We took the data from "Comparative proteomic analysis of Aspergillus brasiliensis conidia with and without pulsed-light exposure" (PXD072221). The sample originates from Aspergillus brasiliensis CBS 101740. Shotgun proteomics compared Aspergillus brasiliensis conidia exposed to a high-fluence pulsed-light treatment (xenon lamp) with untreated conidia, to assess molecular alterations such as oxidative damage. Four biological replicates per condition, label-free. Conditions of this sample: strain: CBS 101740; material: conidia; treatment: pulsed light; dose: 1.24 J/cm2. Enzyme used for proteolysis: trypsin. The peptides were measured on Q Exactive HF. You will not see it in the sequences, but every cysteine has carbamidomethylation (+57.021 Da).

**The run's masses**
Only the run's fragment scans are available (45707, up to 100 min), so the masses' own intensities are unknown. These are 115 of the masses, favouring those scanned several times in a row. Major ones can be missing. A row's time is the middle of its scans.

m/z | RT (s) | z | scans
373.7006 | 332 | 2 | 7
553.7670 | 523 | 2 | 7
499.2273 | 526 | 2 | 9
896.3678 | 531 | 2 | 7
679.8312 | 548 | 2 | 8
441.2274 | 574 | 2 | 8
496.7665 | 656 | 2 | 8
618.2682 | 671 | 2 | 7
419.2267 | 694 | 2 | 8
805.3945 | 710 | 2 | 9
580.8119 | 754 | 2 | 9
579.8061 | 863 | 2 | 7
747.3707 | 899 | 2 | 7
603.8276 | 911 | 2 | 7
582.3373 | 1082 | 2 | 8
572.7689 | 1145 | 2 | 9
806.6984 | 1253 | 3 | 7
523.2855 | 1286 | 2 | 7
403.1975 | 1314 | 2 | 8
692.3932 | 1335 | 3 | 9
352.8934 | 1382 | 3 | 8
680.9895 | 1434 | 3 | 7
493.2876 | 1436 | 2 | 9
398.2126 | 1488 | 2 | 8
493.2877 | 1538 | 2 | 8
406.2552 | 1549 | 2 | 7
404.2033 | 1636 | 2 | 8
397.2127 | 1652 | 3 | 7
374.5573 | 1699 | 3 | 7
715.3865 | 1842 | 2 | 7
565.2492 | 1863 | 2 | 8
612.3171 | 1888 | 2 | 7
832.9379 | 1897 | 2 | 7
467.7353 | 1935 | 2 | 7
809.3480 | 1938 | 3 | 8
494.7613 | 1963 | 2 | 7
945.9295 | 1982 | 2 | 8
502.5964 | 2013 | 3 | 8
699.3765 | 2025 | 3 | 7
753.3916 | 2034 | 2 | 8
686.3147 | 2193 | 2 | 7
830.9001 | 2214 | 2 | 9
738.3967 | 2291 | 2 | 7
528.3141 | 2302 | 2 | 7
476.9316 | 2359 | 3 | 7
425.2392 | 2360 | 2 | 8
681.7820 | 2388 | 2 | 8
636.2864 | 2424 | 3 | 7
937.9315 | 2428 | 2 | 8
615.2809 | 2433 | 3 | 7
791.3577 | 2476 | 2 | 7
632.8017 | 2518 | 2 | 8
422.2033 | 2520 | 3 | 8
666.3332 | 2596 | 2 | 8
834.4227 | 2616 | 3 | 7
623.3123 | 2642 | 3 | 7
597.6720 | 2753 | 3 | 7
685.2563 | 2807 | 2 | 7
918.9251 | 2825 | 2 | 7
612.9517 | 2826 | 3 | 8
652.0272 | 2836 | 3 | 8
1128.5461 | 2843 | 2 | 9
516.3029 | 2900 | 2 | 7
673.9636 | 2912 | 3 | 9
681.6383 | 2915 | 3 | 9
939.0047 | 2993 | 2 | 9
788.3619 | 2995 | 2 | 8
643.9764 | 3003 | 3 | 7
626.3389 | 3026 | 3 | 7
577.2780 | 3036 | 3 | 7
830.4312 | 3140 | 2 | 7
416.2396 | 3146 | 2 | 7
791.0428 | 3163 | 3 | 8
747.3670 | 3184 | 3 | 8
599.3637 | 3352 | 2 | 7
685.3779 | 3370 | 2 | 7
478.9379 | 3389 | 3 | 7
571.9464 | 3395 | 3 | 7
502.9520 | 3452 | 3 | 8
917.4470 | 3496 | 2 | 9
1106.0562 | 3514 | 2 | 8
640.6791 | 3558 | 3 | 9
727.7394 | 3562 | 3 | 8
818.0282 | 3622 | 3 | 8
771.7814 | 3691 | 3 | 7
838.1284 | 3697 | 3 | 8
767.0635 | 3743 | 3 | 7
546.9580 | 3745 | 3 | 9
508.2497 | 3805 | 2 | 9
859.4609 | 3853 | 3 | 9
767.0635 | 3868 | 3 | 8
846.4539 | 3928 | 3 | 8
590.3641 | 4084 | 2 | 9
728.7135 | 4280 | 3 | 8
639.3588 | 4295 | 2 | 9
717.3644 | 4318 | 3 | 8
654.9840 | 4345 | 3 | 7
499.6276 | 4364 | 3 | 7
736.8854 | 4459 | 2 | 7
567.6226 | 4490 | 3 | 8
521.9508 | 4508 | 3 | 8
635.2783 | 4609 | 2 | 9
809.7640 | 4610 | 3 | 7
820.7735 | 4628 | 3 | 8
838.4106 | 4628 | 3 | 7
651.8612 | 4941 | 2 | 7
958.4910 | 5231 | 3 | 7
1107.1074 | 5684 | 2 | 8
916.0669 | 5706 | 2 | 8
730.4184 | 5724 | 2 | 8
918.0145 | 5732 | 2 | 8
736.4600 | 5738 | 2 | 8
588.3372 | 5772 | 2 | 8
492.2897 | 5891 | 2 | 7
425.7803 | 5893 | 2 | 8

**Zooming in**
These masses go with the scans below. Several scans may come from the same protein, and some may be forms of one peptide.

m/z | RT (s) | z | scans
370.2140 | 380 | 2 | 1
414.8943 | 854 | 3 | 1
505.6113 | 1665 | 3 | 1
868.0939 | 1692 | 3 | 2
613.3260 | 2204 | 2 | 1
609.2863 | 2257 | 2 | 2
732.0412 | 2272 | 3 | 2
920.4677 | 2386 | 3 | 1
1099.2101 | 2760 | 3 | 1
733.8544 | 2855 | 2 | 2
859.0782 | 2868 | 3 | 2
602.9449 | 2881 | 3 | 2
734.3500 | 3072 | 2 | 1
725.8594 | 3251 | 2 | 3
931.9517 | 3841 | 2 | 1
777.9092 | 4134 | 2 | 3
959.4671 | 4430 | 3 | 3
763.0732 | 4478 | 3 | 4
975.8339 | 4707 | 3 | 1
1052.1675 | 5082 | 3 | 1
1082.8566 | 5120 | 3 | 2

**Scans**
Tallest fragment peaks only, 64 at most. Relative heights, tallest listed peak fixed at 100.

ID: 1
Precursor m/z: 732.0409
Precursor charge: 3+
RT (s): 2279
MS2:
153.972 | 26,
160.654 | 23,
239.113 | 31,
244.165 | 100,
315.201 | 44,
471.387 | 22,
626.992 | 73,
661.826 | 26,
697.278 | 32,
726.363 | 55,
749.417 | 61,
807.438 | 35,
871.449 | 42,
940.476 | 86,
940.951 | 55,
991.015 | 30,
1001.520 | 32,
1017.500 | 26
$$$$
Labelled peaks:
239.113 → int TH
244.165 → y2
315.201 → y3
626.992 → y17 3+
661.826 → b11 2+
697.278 → b6
726.363 → parent-NH3 3+
749.417 → y14 2+
871.449 → y16 2+
940.476 → b17 2+
1001.520 → y10
Hits:
1. [Acetyl]-ATTHEDVRQLESLGKGDAPK (90%)
Source protein: DUF6987 domain-containing protein (ASPBRDRAFT_130294, A0A1L9UDQ2)

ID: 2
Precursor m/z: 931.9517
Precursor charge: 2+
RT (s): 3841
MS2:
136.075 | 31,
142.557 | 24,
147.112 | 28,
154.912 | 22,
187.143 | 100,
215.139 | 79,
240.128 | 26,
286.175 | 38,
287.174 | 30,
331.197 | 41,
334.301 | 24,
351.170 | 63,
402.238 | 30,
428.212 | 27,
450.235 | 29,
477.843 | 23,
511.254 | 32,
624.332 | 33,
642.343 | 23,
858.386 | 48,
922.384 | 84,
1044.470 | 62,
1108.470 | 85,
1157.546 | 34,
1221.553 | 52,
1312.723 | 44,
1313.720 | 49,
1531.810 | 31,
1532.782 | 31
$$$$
Labelled peaks:
147.112 → y1
187.143 → a2
215.139 → b2
286.175 → b3
351.170 → y3
450.235 → y4
511.254 → b6-H2O
624.332 → b7-H2O
642.343 → b7
922.384 → y9
1044.470 → y10-CH4SO
1108.470 → y10
1221.553 → y11
Hits:
1. TIAADGLIWGDNGEVM[Oxidation]GK (90%)
Source protein: DUF6987 domain-containing protein (ASPBRDRAFT_130294, A0A1L9UDQ2)

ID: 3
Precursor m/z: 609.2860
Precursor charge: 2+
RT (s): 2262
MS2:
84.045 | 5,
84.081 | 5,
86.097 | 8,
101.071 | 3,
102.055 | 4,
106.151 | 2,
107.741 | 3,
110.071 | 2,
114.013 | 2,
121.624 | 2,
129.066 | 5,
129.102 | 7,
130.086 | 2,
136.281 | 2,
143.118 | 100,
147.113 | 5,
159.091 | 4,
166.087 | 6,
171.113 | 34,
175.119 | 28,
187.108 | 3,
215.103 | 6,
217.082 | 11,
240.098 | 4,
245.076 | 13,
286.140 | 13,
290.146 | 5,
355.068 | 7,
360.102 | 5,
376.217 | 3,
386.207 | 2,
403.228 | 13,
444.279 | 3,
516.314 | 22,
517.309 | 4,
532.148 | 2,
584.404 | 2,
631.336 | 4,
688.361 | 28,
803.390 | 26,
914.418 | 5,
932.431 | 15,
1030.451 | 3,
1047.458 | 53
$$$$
Labelled peaks:
84.045 → immonium E-H2O
86.097 → immonium L/I
102.055 → immonium E
143.118 → a2
171.113 → b2
175.119 → y1
187.108 → int VD-CO
215.103 → int VD
217.082 → int DE-CO
245.076 → int DE
286.140 → b3
290.146 → y2
360.102 → int DED
386.207 → y3-NH3
403.228 → y3
516.314 → y4
631.336 → y5
688.361 → y6
803.390 → y7
914.418 → y8-H2O
932.431 → y8
1047.458 → y9
Hits:
1. AVDEDGDILDR (99%)
Source protein: DUF6987 domain-containing protein (ASPBRDRAFT_130294, A0A1L9UDQ2)

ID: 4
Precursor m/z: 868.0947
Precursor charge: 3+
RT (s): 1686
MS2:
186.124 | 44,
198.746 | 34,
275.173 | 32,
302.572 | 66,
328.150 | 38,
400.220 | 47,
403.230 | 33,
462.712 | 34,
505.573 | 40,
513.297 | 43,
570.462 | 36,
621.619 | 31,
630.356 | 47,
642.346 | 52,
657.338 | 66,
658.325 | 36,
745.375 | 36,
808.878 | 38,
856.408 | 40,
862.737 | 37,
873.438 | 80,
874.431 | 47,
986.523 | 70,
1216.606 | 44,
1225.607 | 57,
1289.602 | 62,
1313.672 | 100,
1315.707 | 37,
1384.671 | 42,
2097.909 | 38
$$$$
Labelled peaks:
186.124 → int GK
275.173 → y2
328.150 → int PTE
400.220 → b4
403.230 → y3
513.297 → b5
630.356 → y5
642.346 → b6
657.338 → y11 2+
745.375 → y6
808.878 → b15 2+
856.408 → y7-NH3
873.438 → y7
986.523 → y8
1216.606 → y10
1225.607 → b12-CH4SO
1289.602 → b12
1313.672 → y11
Hits:
1. VGKDIEGM[Oxidation]KDEAPTELQDQVQQK (99%)
Source protein: DUF6987 domain-containing protein (ASPBRDRAFT_130294, A0A1L9UDQ2)

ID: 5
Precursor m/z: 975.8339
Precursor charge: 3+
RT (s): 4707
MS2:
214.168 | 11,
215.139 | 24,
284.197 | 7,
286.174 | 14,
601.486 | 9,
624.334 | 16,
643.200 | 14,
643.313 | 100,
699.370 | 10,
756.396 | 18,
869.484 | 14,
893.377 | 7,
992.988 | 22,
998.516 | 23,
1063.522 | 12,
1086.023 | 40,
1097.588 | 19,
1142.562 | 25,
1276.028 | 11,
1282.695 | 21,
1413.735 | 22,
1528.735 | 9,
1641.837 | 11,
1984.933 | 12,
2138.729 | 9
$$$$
Compared with scan 2, the neutral mass is about 1062.59 Da heavier. Recurring here: scan 2's b2 and b3. Moved by the same mass: scan 2's y3 to 1413.735 (y12 here), y9 to 1984.933 (y18 here).
Labelled peaks:
215.139 → b2
284.197 → int GLI
286.174 → b3
624.334 → b7-H2O
643.313 → y5
756.396 → y6
869.484 → y7
992.988 → y18 2+
998.516 → b10
1086.023 → y19 2+
1097.588 → y9
1142.562 → y20 2+
1282.695 → y11
1413.735 → y12
1641.837 → y14
1984.933 → y18
Hits:
1. TIAADGLIWGDNGEVMGKVELIPQNER (99%)
Source protein: DUF6987 domain-containing protein (ASPBRDRAFT_130294, A0A1L9UDQ2)

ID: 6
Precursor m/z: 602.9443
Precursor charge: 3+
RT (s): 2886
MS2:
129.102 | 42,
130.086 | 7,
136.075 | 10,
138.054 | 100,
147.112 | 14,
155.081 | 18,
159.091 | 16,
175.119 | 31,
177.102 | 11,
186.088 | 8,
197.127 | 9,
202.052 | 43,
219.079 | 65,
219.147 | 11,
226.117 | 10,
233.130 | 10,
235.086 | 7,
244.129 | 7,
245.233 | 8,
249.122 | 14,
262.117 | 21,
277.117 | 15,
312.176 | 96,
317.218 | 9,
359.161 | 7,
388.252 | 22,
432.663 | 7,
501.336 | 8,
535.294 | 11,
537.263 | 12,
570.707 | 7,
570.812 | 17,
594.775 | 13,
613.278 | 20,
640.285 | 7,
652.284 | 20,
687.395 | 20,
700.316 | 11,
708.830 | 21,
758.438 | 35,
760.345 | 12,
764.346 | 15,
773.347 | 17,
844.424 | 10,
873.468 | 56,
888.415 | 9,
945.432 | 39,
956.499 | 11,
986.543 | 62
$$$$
Labelled peaks:
159.091 → immonium W
175.119 → y1
262.117 → b3
312.176 → y2
537.263 → y8 2+
594.775 → y9 2+
613.278 → y4
652.284 → y10 2+
700.316 → y11-NH3 2+
708.830 → y11 2+
760.345 → y5
764.346 → y12-H2O 2+
773.347 → y12 2+
888.415 → y6
945.432 → y7
Hits:
1. GGFELDDKGQFWDHR (99%)
Source protein: DUF6987 domain-containing protein (ASPBRDRAFT_130294, A0A1L9UDQ2)
Another precursor seems to contribute: AM[Oxidation]LDAGEIAGLK [z=2] - y1 147.112, b2 219.079, y3 317.218, y4 388.252, y5 501.336, y7 687.395, y8 758.438, y10 986.543

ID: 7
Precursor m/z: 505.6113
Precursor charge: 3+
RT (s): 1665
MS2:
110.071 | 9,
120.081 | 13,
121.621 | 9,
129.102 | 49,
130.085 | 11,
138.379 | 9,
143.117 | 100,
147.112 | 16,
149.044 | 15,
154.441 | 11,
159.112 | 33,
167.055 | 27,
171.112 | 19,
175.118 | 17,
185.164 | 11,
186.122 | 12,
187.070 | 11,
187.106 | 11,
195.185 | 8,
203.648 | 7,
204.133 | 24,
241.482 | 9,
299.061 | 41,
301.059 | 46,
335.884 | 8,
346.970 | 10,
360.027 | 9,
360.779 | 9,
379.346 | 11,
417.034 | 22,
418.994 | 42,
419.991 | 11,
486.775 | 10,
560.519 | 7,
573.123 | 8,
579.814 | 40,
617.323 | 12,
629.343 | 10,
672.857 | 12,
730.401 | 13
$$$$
Labelled peaks:
129.102 → y1-H2O
130.085 → y1-NH3
143.117 → a2
147.112 → y1
171.112 → b2
186.122 → y2-H2O
187.106 → y2-NH3
204.133 → y2
486.775 → y10 2+
617.323 → y6
629.343 → y13 2+
672.857 → y14 2+
730.401 → y7
Hits:
1. GLSVGEGGKIVNAEGK (99%)
Source protein: DUF6987 domain-containing protein (ASPBRDRAFT_130294, A0A1L9UDQ2)

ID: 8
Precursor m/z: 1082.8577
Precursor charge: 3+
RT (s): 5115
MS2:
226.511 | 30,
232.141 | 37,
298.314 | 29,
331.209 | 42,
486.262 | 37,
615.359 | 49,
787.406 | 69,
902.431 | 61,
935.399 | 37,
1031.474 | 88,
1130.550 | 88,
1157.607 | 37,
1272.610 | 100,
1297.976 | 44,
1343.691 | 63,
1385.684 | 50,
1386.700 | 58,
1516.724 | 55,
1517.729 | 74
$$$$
Labelled peaks:
232.141 → y2
331.209 → y3
486.262 → b4
615.359 → y6
787.406 → y8
902.431 → y9
1031.474 → y10
1130.550 → y11
1157.607 → b10
1272.610 → b11
1385.684 → b12
1516.724 → b13
1517.729 → b13 isotope
Hits:
1. DLTRPFQEGIDLMVNGSGWVEDGDGNIVGR (90%)
Source protein: DUF6987 domain-containing protein (ASPBRDRAFT_130294, A0A1L9UDQ2)

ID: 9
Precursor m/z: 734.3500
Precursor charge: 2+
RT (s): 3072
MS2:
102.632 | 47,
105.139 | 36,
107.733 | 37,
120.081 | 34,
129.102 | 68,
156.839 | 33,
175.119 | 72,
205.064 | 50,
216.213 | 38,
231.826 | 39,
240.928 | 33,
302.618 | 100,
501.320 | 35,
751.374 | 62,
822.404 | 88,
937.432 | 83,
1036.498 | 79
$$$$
Labelled peaks:
120.081 → immonium F
175.119 → y1
205.064 → b2
751.374 → y7
822.404 → y8
937.432 → y9
1036.498 → y10
Hits:
1. M[Oxidation]GNIVDAN[Deamidated]GTVFGR (70%)
Source protein: DUF6987 domain-containing protein (ASPBRDRAFT_130294, A0A1L9UDQ2), if the peptide is right

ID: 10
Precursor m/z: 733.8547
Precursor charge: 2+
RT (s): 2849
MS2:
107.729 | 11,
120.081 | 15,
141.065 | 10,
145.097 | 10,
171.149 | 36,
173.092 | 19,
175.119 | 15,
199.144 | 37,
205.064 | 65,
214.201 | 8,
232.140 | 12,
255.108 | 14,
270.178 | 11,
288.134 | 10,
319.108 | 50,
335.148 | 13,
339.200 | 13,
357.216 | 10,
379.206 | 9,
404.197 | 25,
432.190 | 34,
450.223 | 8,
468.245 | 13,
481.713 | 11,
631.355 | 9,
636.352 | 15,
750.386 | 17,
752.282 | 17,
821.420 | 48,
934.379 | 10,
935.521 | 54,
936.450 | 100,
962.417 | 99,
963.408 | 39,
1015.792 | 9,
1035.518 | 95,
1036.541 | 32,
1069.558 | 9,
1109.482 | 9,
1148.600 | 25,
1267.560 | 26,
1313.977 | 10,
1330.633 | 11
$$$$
Labelled peaks:
120.081 → immonium F
141.065 → b2-CH4SO
175.119 → y1
205.064 → b2
232.140 → y2
255.108 → b3-CH4SO
319.108 → b3
379.206 → y3
404.197 → a4
432.190 → b4
636.352 → y6
750.386 → y7
821.420 → y8
936.450 → y9
1035.518 → y10
1148.600 → y11
Hits:
1. M[Oxidation]GNIVDANGTVFGR (99%)
Source protein: DUF6987 domain-containing protein (ASPBRDRAFT_130294, A0A1L9UDQ2)
Another precursor seems to contribute: VVASFPIACGECR [z=2] - b2 199.144, b3 270.178, y2 335.148, y6 752.282, y8 962.417, y9 1109.482, y11 1267.560

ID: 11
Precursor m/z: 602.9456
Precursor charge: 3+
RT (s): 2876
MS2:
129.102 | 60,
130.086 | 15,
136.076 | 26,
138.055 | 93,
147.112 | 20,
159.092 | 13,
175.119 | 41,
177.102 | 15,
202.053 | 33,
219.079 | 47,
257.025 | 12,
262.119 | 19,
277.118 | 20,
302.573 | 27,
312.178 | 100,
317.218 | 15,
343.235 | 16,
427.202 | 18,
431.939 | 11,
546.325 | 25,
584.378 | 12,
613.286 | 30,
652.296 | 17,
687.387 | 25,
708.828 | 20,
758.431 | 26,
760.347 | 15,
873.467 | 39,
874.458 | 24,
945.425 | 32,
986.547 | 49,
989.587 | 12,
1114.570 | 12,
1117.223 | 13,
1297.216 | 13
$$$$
Same precursor as scan 6 and at about the same time. The peaks in common include that scan's b3, y1, y2, y4, y5, y7, y10 2+ and y11 2+.
Labelled peaks:
159.092 → immonium W
175.119 → y1
262.119 → b3
312.178 → y2
427.202 → y3
613.286 → y4
652.296 → y10 2+
708.828 → y11 2+
760.347 → y5
945.425 → y7
Hits:
1. GGFELDDKGQFWDHR (99%)
Source protein: DUF6987 domain-containing protein (ASPBRDRAFT_130294, A0A1L9UDQ2)

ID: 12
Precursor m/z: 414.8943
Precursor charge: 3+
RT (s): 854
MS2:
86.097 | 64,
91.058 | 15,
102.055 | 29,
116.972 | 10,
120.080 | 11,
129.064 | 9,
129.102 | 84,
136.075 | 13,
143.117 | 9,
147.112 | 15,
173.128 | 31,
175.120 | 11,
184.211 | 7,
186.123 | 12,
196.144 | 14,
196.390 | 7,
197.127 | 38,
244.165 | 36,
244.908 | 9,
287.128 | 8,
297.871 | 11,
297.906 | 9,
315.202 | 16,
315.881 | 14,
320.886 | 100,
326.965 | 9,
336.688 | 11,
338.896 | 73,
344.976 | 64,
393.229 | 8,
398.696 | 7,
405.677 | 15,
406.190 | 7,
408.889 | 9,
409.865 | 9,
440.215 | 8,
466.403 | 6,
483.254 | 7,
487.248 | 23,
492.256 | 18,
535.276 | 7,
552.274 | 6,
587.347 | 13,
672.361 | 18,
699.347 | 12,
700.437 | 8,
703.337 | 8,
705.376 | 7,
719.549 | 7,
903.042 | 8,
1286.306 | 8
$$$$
Labelled peaks:
86.097 → immonium L/I
102.055 → immonium E
129.102 → y1-H2O
147.112 → y1
244.165 → y2
315.202 → y3
336.688 → y7 2+
393.229 → y8 2+
408.889 → parent-H2O 3+
440.215 → b4-H2O
487.248 → y5
492.256 → y10-H2O 2+
672.361 → y7
Hits:
1. QLESLGKGDAPK (99%)
Source protein: DUF6987 domain-containing protein (ASPBRDRAFT_130294, A0A1L9UDQ2)

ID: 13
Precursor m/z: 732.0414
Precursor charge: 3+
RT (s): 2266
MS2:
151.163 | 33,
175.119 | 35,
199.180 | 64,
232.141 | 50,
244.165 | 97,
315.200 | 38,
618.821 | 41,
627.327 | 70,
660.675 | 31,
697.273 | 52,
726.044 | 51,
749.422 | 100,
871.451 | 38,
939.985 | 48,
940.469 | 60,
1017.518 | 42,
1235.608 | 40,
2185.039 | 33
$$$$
Same precursor as scan 1 and at about the same time. Recurring here: scan 1's b6, b17 2+, y2, y3, y14 2+ and y16 2+.
Labelled peaks:
244.165 → y2
315.200 → y3
660.675 → y18 3+
697.273 → b6
726.044 → parent-H2O 3+
749.422 → y14 2+
871.451 → y16 2+
939.985 → y17 2+
940.469 → b17 2+
Hits:
1. [Acetyl]-ATTHEDVRQLESLGKGDAPK (90%)
Source protein: DUF6987 domain-containing protein (ASPBRDRAFT_130294, A0A1L9UDQ2)

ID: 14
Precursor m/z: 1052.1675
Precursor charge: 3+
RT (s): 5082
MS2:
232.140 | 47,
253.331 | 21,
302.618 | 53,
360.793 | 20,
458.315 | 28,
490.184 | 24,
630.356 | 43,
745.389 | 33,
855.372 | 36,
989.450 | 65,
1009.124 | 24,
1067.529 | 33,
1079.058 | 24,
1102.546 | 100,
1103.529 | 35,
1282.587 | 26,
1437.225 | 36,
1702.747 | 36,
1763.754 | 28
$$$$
Labelled peaks:
232.140 → y2
458.315 → y4
630.356 → y6
745.389 → y7
855.372 → b8
989.450 → y9
1067.529 → b10
1102.546 → y10
1702.747 → y16
Hits:
1. VIEGDPEDLVGQTVDADGEILDEDGDLIGR (90%)
Source protein: DUF6987 domain-containing protein (ASPBRDRAFT_130294, A0A1L9UDQ2)

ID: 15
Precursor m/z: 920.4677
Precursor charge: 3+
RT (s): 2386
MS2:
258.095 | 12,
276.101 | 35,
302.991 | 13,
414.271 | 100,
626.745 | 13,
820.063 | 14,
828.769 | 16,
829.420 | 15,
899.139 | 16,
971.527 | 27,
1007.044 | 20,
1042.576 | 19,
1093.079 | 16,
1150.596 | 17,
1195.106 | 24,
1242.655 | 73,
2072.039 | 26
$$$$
Labelled peaks:
258.095 → b3-H2O
276.101 → b3
414.271 → y4
828.769 → y27 3+
971.527 → y21 2+
1007.044 → y22 2+
1042.576 → y23 2+
1093.079 → y24 2+
1150.596 → y25 2+
1242.655 → y27 2+
Hits:
1. GAM[Oxidation]PSDTAAGSSSAAGLVDKGKEAAVPLGK (60%)
Source protein: DUF6987 domain-containing protein (ASPBRDRAFT_130294, A0A1L9UDQ2), if the peptide is right

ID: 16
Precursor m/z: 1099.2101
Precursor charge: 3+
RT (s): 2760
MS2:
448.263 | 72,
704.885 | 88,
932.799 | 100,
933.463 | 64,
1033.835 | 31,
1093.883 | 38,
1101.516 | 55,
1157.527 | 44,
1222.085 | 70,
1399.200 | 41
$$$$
Labelled peaks:
448.263 → y8 2+
704.885 → y13 2+
1101.516 → y20 2+
1222.085 → y22 2+
Hits:
1. VVEGDPQKLQGYDVDEDGEIVDRHGTVLGR (60%)
Source protein: DUF6987 domain-containing protein (ASPBRDRAFT_130294, A0A1L9UDQ2), if the peptide is right

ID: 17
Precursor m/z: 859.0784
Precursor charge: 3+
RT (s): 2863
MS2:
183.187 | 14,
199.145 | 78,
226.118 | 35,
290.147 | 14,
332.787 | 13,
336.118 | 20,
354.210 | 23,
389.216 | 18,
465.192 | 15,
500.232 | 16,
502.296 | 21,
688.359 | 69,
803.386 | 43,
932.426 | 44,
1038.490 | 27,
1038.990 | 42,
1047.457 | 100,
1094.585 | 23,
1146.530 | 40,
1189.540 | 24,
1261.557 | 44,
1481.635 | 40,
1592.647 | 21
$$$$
Labelled peaks:
199.145 → b2
226.118 → int PQ
290.147 → y2
336.118 → int GYD
354.210 → int PQK
389.216 → y3
500.232 → b5
502.296 → y4
688.359 → y6
803.386 → y7
932.426 → y8
1038.490 → y18 2+
1038.990 → y18 2+ isotope
1047.457 → y9
1094.585 → b10
1146.530 → y10
1261.557 → y11
1481.635 → y13
1592.647 → y14-NH3
Hits:
1. VVEGDPQKLQGYDVDEDGEIVDR (99%)
Source protein: DUF6987 domain-containing protein (ASPBRDRAFT_130294, A0A1L9UDQ2)

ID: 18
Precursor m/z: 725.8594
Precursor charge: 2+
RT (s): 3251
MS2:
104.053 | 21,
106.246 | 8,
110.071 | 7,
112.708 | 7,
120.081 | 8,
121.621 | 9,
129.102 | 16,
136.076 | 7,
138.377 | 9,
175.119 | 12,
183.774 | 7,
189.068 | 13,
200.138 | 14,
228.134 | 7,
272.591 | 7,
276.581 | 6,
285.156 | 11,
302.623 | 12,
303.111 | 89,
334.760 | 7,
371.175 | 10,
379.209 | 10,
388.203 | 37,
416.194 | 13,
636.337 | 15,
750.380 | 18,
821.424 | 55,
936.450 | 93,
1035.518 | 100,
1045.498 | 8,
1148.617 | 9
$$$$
Compared with scan 10, this peptide measures about 15.99 Da lighter. The peaks in common include that scan's y1, y3, y6, y7, y8, y9 and y10. Moved by the same mass: scan 10's b2 to 189.068, b3 to 303.111, b4 to 416.194.
Labelled peaks:
104.053 → immonium M
120.081 → immonium F
175.119 → y1
189.068 → b2
200.138 → int NI-CO
228.134 → int NI
285.156 → int GNI
303.111 → b3
379.209 → y3
388.203 → a4
416.194 → b4
636.337 → y6
750.380 → y7
821.424 → y8
936.450 → y9
1035.518 → y10
Hits:
1. MGNIVDANGTVFGR (99%)
Source protein: DUF6987 domain-containing protein (ASPBRDRAFT_130294, A0A1L9UDQ2)

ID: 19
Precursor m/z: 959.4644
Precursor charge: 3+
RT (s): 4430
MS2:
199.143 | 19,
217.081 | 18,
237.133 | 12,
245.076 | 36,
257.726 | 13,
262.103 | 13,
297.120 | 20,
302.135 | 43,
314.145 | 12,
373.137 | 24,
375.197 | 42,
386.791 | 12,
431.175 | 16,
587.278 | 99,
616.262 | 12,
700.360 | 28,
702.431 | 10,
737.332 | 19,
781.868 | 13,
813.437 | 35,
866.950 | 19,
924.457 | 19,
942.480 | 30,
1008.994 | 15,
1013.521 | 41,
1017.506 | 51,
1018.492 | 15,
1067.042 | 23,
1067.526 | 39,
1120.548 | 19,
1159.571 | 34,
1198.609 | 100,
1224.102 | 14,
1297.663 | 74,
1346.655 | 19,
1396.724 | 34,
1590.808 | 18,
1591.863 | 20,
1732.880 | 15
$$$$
Labelled peaks:
199.143 → int VV
217.081 → int DE-CO
237.133 → int HV
245.076 → int DE
302.135 → b3
314.145 → int QGQ
375.197 → y3
431.175 → b4
587.278 → y5
616.262 → b6
700.360 → y6
813.437 → y7
866.950 → y17 2+
924.457 → y18 2+
942.480 → y8
1008.994 → y19-NH3 2+
1013.521 → y9
1017.506 → y19 2+
1067.042 → y20 2+
1159.571 → y22 2+
1198.609 → y11
1297.663 → y12
1396.724 → y13
1590.808 → y15
1732.880 → y17
Hits:
1. SVDEQGQVWDAAGHVVGQAELLPDAER (99%)
Source protein: DUF6987 domain-containing protein (ASPBRDRAFT_130294, A0A1L9UDQ2)

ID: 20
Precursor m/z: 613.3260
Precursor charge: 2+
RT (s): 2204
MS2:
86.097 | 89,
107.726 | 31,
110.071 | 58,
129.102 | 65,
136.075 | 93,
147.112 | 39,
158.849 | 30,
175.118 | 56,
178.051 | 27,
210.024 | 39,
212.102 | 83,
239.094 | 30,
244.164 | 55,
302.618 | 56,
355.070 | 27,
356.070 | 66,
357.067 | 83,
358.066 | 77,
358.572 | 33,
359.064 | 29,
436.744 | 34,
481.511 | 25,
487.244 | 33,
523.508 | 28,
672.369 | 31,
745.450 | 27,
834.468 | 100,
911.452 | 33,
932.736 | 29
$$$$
Against scan 12, the neutral mass is about 17.02 Da lighter. Shared peaks include scan 12's y1, y2, y5 and y7.
Labelled peaks:
86.097 → immonium L/I
129.102 → y1-H2O
147.112 → y1
244.164 → y2
436.744 → y9 2+
487.244 → y5
672.369 → y7
911.452 → b9
Hits:
1. [Gln->pyro-Glu]-QLESLGKGDAPK (99%)
Source protein: DUF6987 domain-containing protein (ASPBRDRAFT_130294, A0A1L9UDQ2)

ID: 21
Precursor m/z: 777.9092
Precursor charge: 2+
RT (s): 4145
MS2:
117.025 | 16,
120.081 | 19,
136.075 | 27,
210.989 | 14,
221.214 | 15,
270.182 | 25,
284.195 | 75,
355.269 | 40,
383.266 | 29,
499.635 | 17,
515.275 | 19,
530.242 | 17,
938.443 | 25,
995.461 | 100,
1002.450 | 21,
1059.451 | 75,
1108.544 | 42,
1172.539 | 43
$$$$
Labelled peaks:
270.182 → int GLV
284.195 → b3
355.269 → a4
383.266 → b4
515.275 → y4
530.242 → y9 2+
938.443 → y8-CH4SO
1002.450 → y8
1059.451 → y9
1172.539 → y10
Hits:
1. LGLVIGPDQM[Oxidation]PWGR (90%)
Source protein: DUF6987 domain-containing protein (ASPBRDRAFT_130294, A0A1L9UDQ2)

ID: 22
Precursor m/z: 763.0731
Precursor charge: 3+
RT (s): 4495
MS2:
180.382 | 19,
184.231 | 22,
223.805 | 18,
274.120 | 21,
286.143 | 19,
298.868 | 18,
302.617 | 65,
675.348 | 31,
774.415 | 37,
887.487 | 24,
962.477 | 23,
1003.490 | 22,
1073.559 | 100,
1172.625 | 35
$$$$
Labelled peaks:
274.120 → b3-H2O
675.348 → y6
774.415 → y7
887.487 → y8
1073.559 → y10
1172.625 → y11
Hits:
1. FGSILNAQGNLVGELVEGDAKR (60%)
Source protein: DUF6987 domain-containing protein (ASPBRDRAFT_130294, A0A1L9UDQ2), if the peptide is right

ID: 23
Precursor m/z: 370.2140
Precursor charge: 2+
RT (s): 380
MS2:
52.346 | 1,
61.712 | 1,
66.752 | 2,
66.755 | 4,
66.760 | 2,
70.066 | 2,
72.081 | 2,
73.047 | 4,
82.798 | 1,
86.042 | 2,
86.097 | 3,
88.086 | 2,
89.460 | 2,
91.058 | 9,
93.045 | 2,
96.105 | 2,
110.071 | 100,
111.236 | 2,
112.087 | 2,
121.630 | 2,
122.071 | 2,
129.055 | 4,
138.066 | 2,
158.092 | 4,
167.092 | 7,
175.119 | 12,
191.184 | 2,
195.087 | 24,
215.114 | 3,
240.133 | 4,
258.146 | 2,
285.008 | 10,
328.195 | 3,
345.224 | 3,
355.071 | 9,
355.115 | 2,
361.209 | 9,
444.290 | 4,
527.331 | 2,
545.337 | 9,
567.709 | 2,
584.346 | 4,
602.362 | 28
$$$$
Labelled peaks:
72.081 → immonium V
86.097 → immonium L/I
110.071 → immonium H
112.087 → immonium R-NH3
158.092 → y1-NH3
167.092 → a2
175.119 → y1
195.087 → b2
215.114 → y2-NH3
240.133 → int GTV-H2O
258.146 → int GTV
328.195 → y3-NH3
345.224 → y3
361.209 → parent-H2O 2+
444.290 → y4
527.331 → y5-H2O
545.337 → y5
584.346 → y6-H2O
602.362 → y6
Hits:
1. HGTVLGR (99%)
Source protein: DUF6987 domain-containing protein (ASPBRDRAFT_130294, A0A1L9UDQ2)

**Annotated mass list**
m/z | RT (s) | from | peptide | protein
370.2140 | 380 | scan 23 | HGTVLGR | DUF6987 domain-containing protein (A0A1L9UDQ2)
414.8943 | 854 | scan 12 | QLESLGKGDAPK | DUF6987 domain-containing protein (A0A1L9UDQ2)
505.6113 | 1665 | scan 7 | GLSVGEGGKIVNAEGK | DUF6987 domain-containing protein (A0A1L9UDQ2)
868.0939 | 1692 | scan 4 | VGKDIEGM[Oxidation]KDEAPTELQDQVQQK | DUF6987 domain-containing protein (A0A1L9UDQ2)
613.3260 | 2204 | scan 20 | [Gln->pyro-Glu]-QLESLGKGDAPK | DUF6987 domain-containing protein (A0A1L9UDQ2)
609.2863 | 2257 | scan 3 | AVDEDGDILDR | DUF6987 domain-containing protein (A0A1L9UDQ2)
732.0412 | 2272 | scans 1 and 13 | [Acetyl]-ATTHEDVRQLESLGKGDAPK | DUF6987 domain-containing protein (A0A1L9UDQ2)
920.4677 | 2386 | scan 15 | GAM[Oxidation]PSDTAAGSSSAAGLVDKGKEAAVPLGK (uncertain) | DUF6987 domain-containing protein (A0A1L9UDQ2), if the peptide is right
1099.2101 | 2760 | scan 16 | VVEGDPQKLQGYDVDEDGEIVDRHGTVLGR (uncertain) | DUF6987 domain-containing protein (A0A1L9UDQ2), if the peptide is right
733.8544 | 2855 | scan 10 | M[Oxidation]GNIVDANGTVFGR | DUF6987 domain-containing protein (A0A1L9UDQ2)
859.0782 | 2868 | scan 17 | VVEGDPQKLQGYDVDEDGEIVDR | DUF6987 domain-containing protein (A0A1L9UDQ2)
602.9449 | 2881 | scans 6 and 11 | GGFELDDKGQFWDHR | DUF6987 domain-containing protein (A0A1L9UDQ2)
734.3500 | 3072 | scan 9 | M[Oxidation]GNIVDAN[Deamidated]GTVFGR (uncertain) | DUF6987 domain-containing protein (A0A1L9UDQ2), if the peptide is right
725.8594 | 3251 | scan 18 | MGNIVDANGTVFGR | DUF6987 domain-containing protein (A0A1L9UDQ2)
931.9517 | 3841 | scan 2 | TIAADGLIWGDNGEVM[Oxidation]GK | DUF6987 domain-containing protein (A0A1L9UDQ2)
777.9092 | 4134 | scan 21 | LGLVIGPDQM[Oxidation]PWGR | DUF6987 domain-containing protein (A0A1L9UDQ2)
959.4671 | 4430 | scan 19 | SVDEQGQVWDAAGHVVGQAELLPDAER | DUF6987 domain-containing protein (A0A1L9UDQ2)
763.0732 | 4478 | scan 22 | FGSILNAQGNLVGELVEGDAKR (uncertain) | DUF6987 domain-containing protein (A0A1L9UDQ2), if the peptide is right
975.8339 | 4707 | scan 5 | TIAADGLIWGDNGEVMGKVELIPQNER | DUF6987 domain-containing protein (A0A1L9UDQ2)
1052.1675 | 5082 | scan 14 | VIEGDPEDLVGQTVDADGEILDEDGDLIGR | DUF6987 domain-containing protein (A0A1L9UDQ2)
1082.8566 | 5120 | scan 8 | DLTRPFQEGIDLMVNGSGWVEDGDGNIVGR | DUF6987 domain-containing protein (A0A1L9UDQ2)

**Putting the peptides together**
- Scans 1, 2, 3, 4, 5, 6, 7, 8, 10, 11, 12, 13, 14, 17, 18, 19, 20, 21 and 23: 15 peptides of DUF6987 domain-containing protein (ASPBRDRAFT_130294, A0A1L9UDQ2). These scans cover residues 2-21, 162-184, 243-258, 263-292, 354-368, 425-435, 474-487, 500-526, 528-587, 614-627 and 640-666 of its 1026 residues. Scans 9, 15, 16 and 22 may belong here too.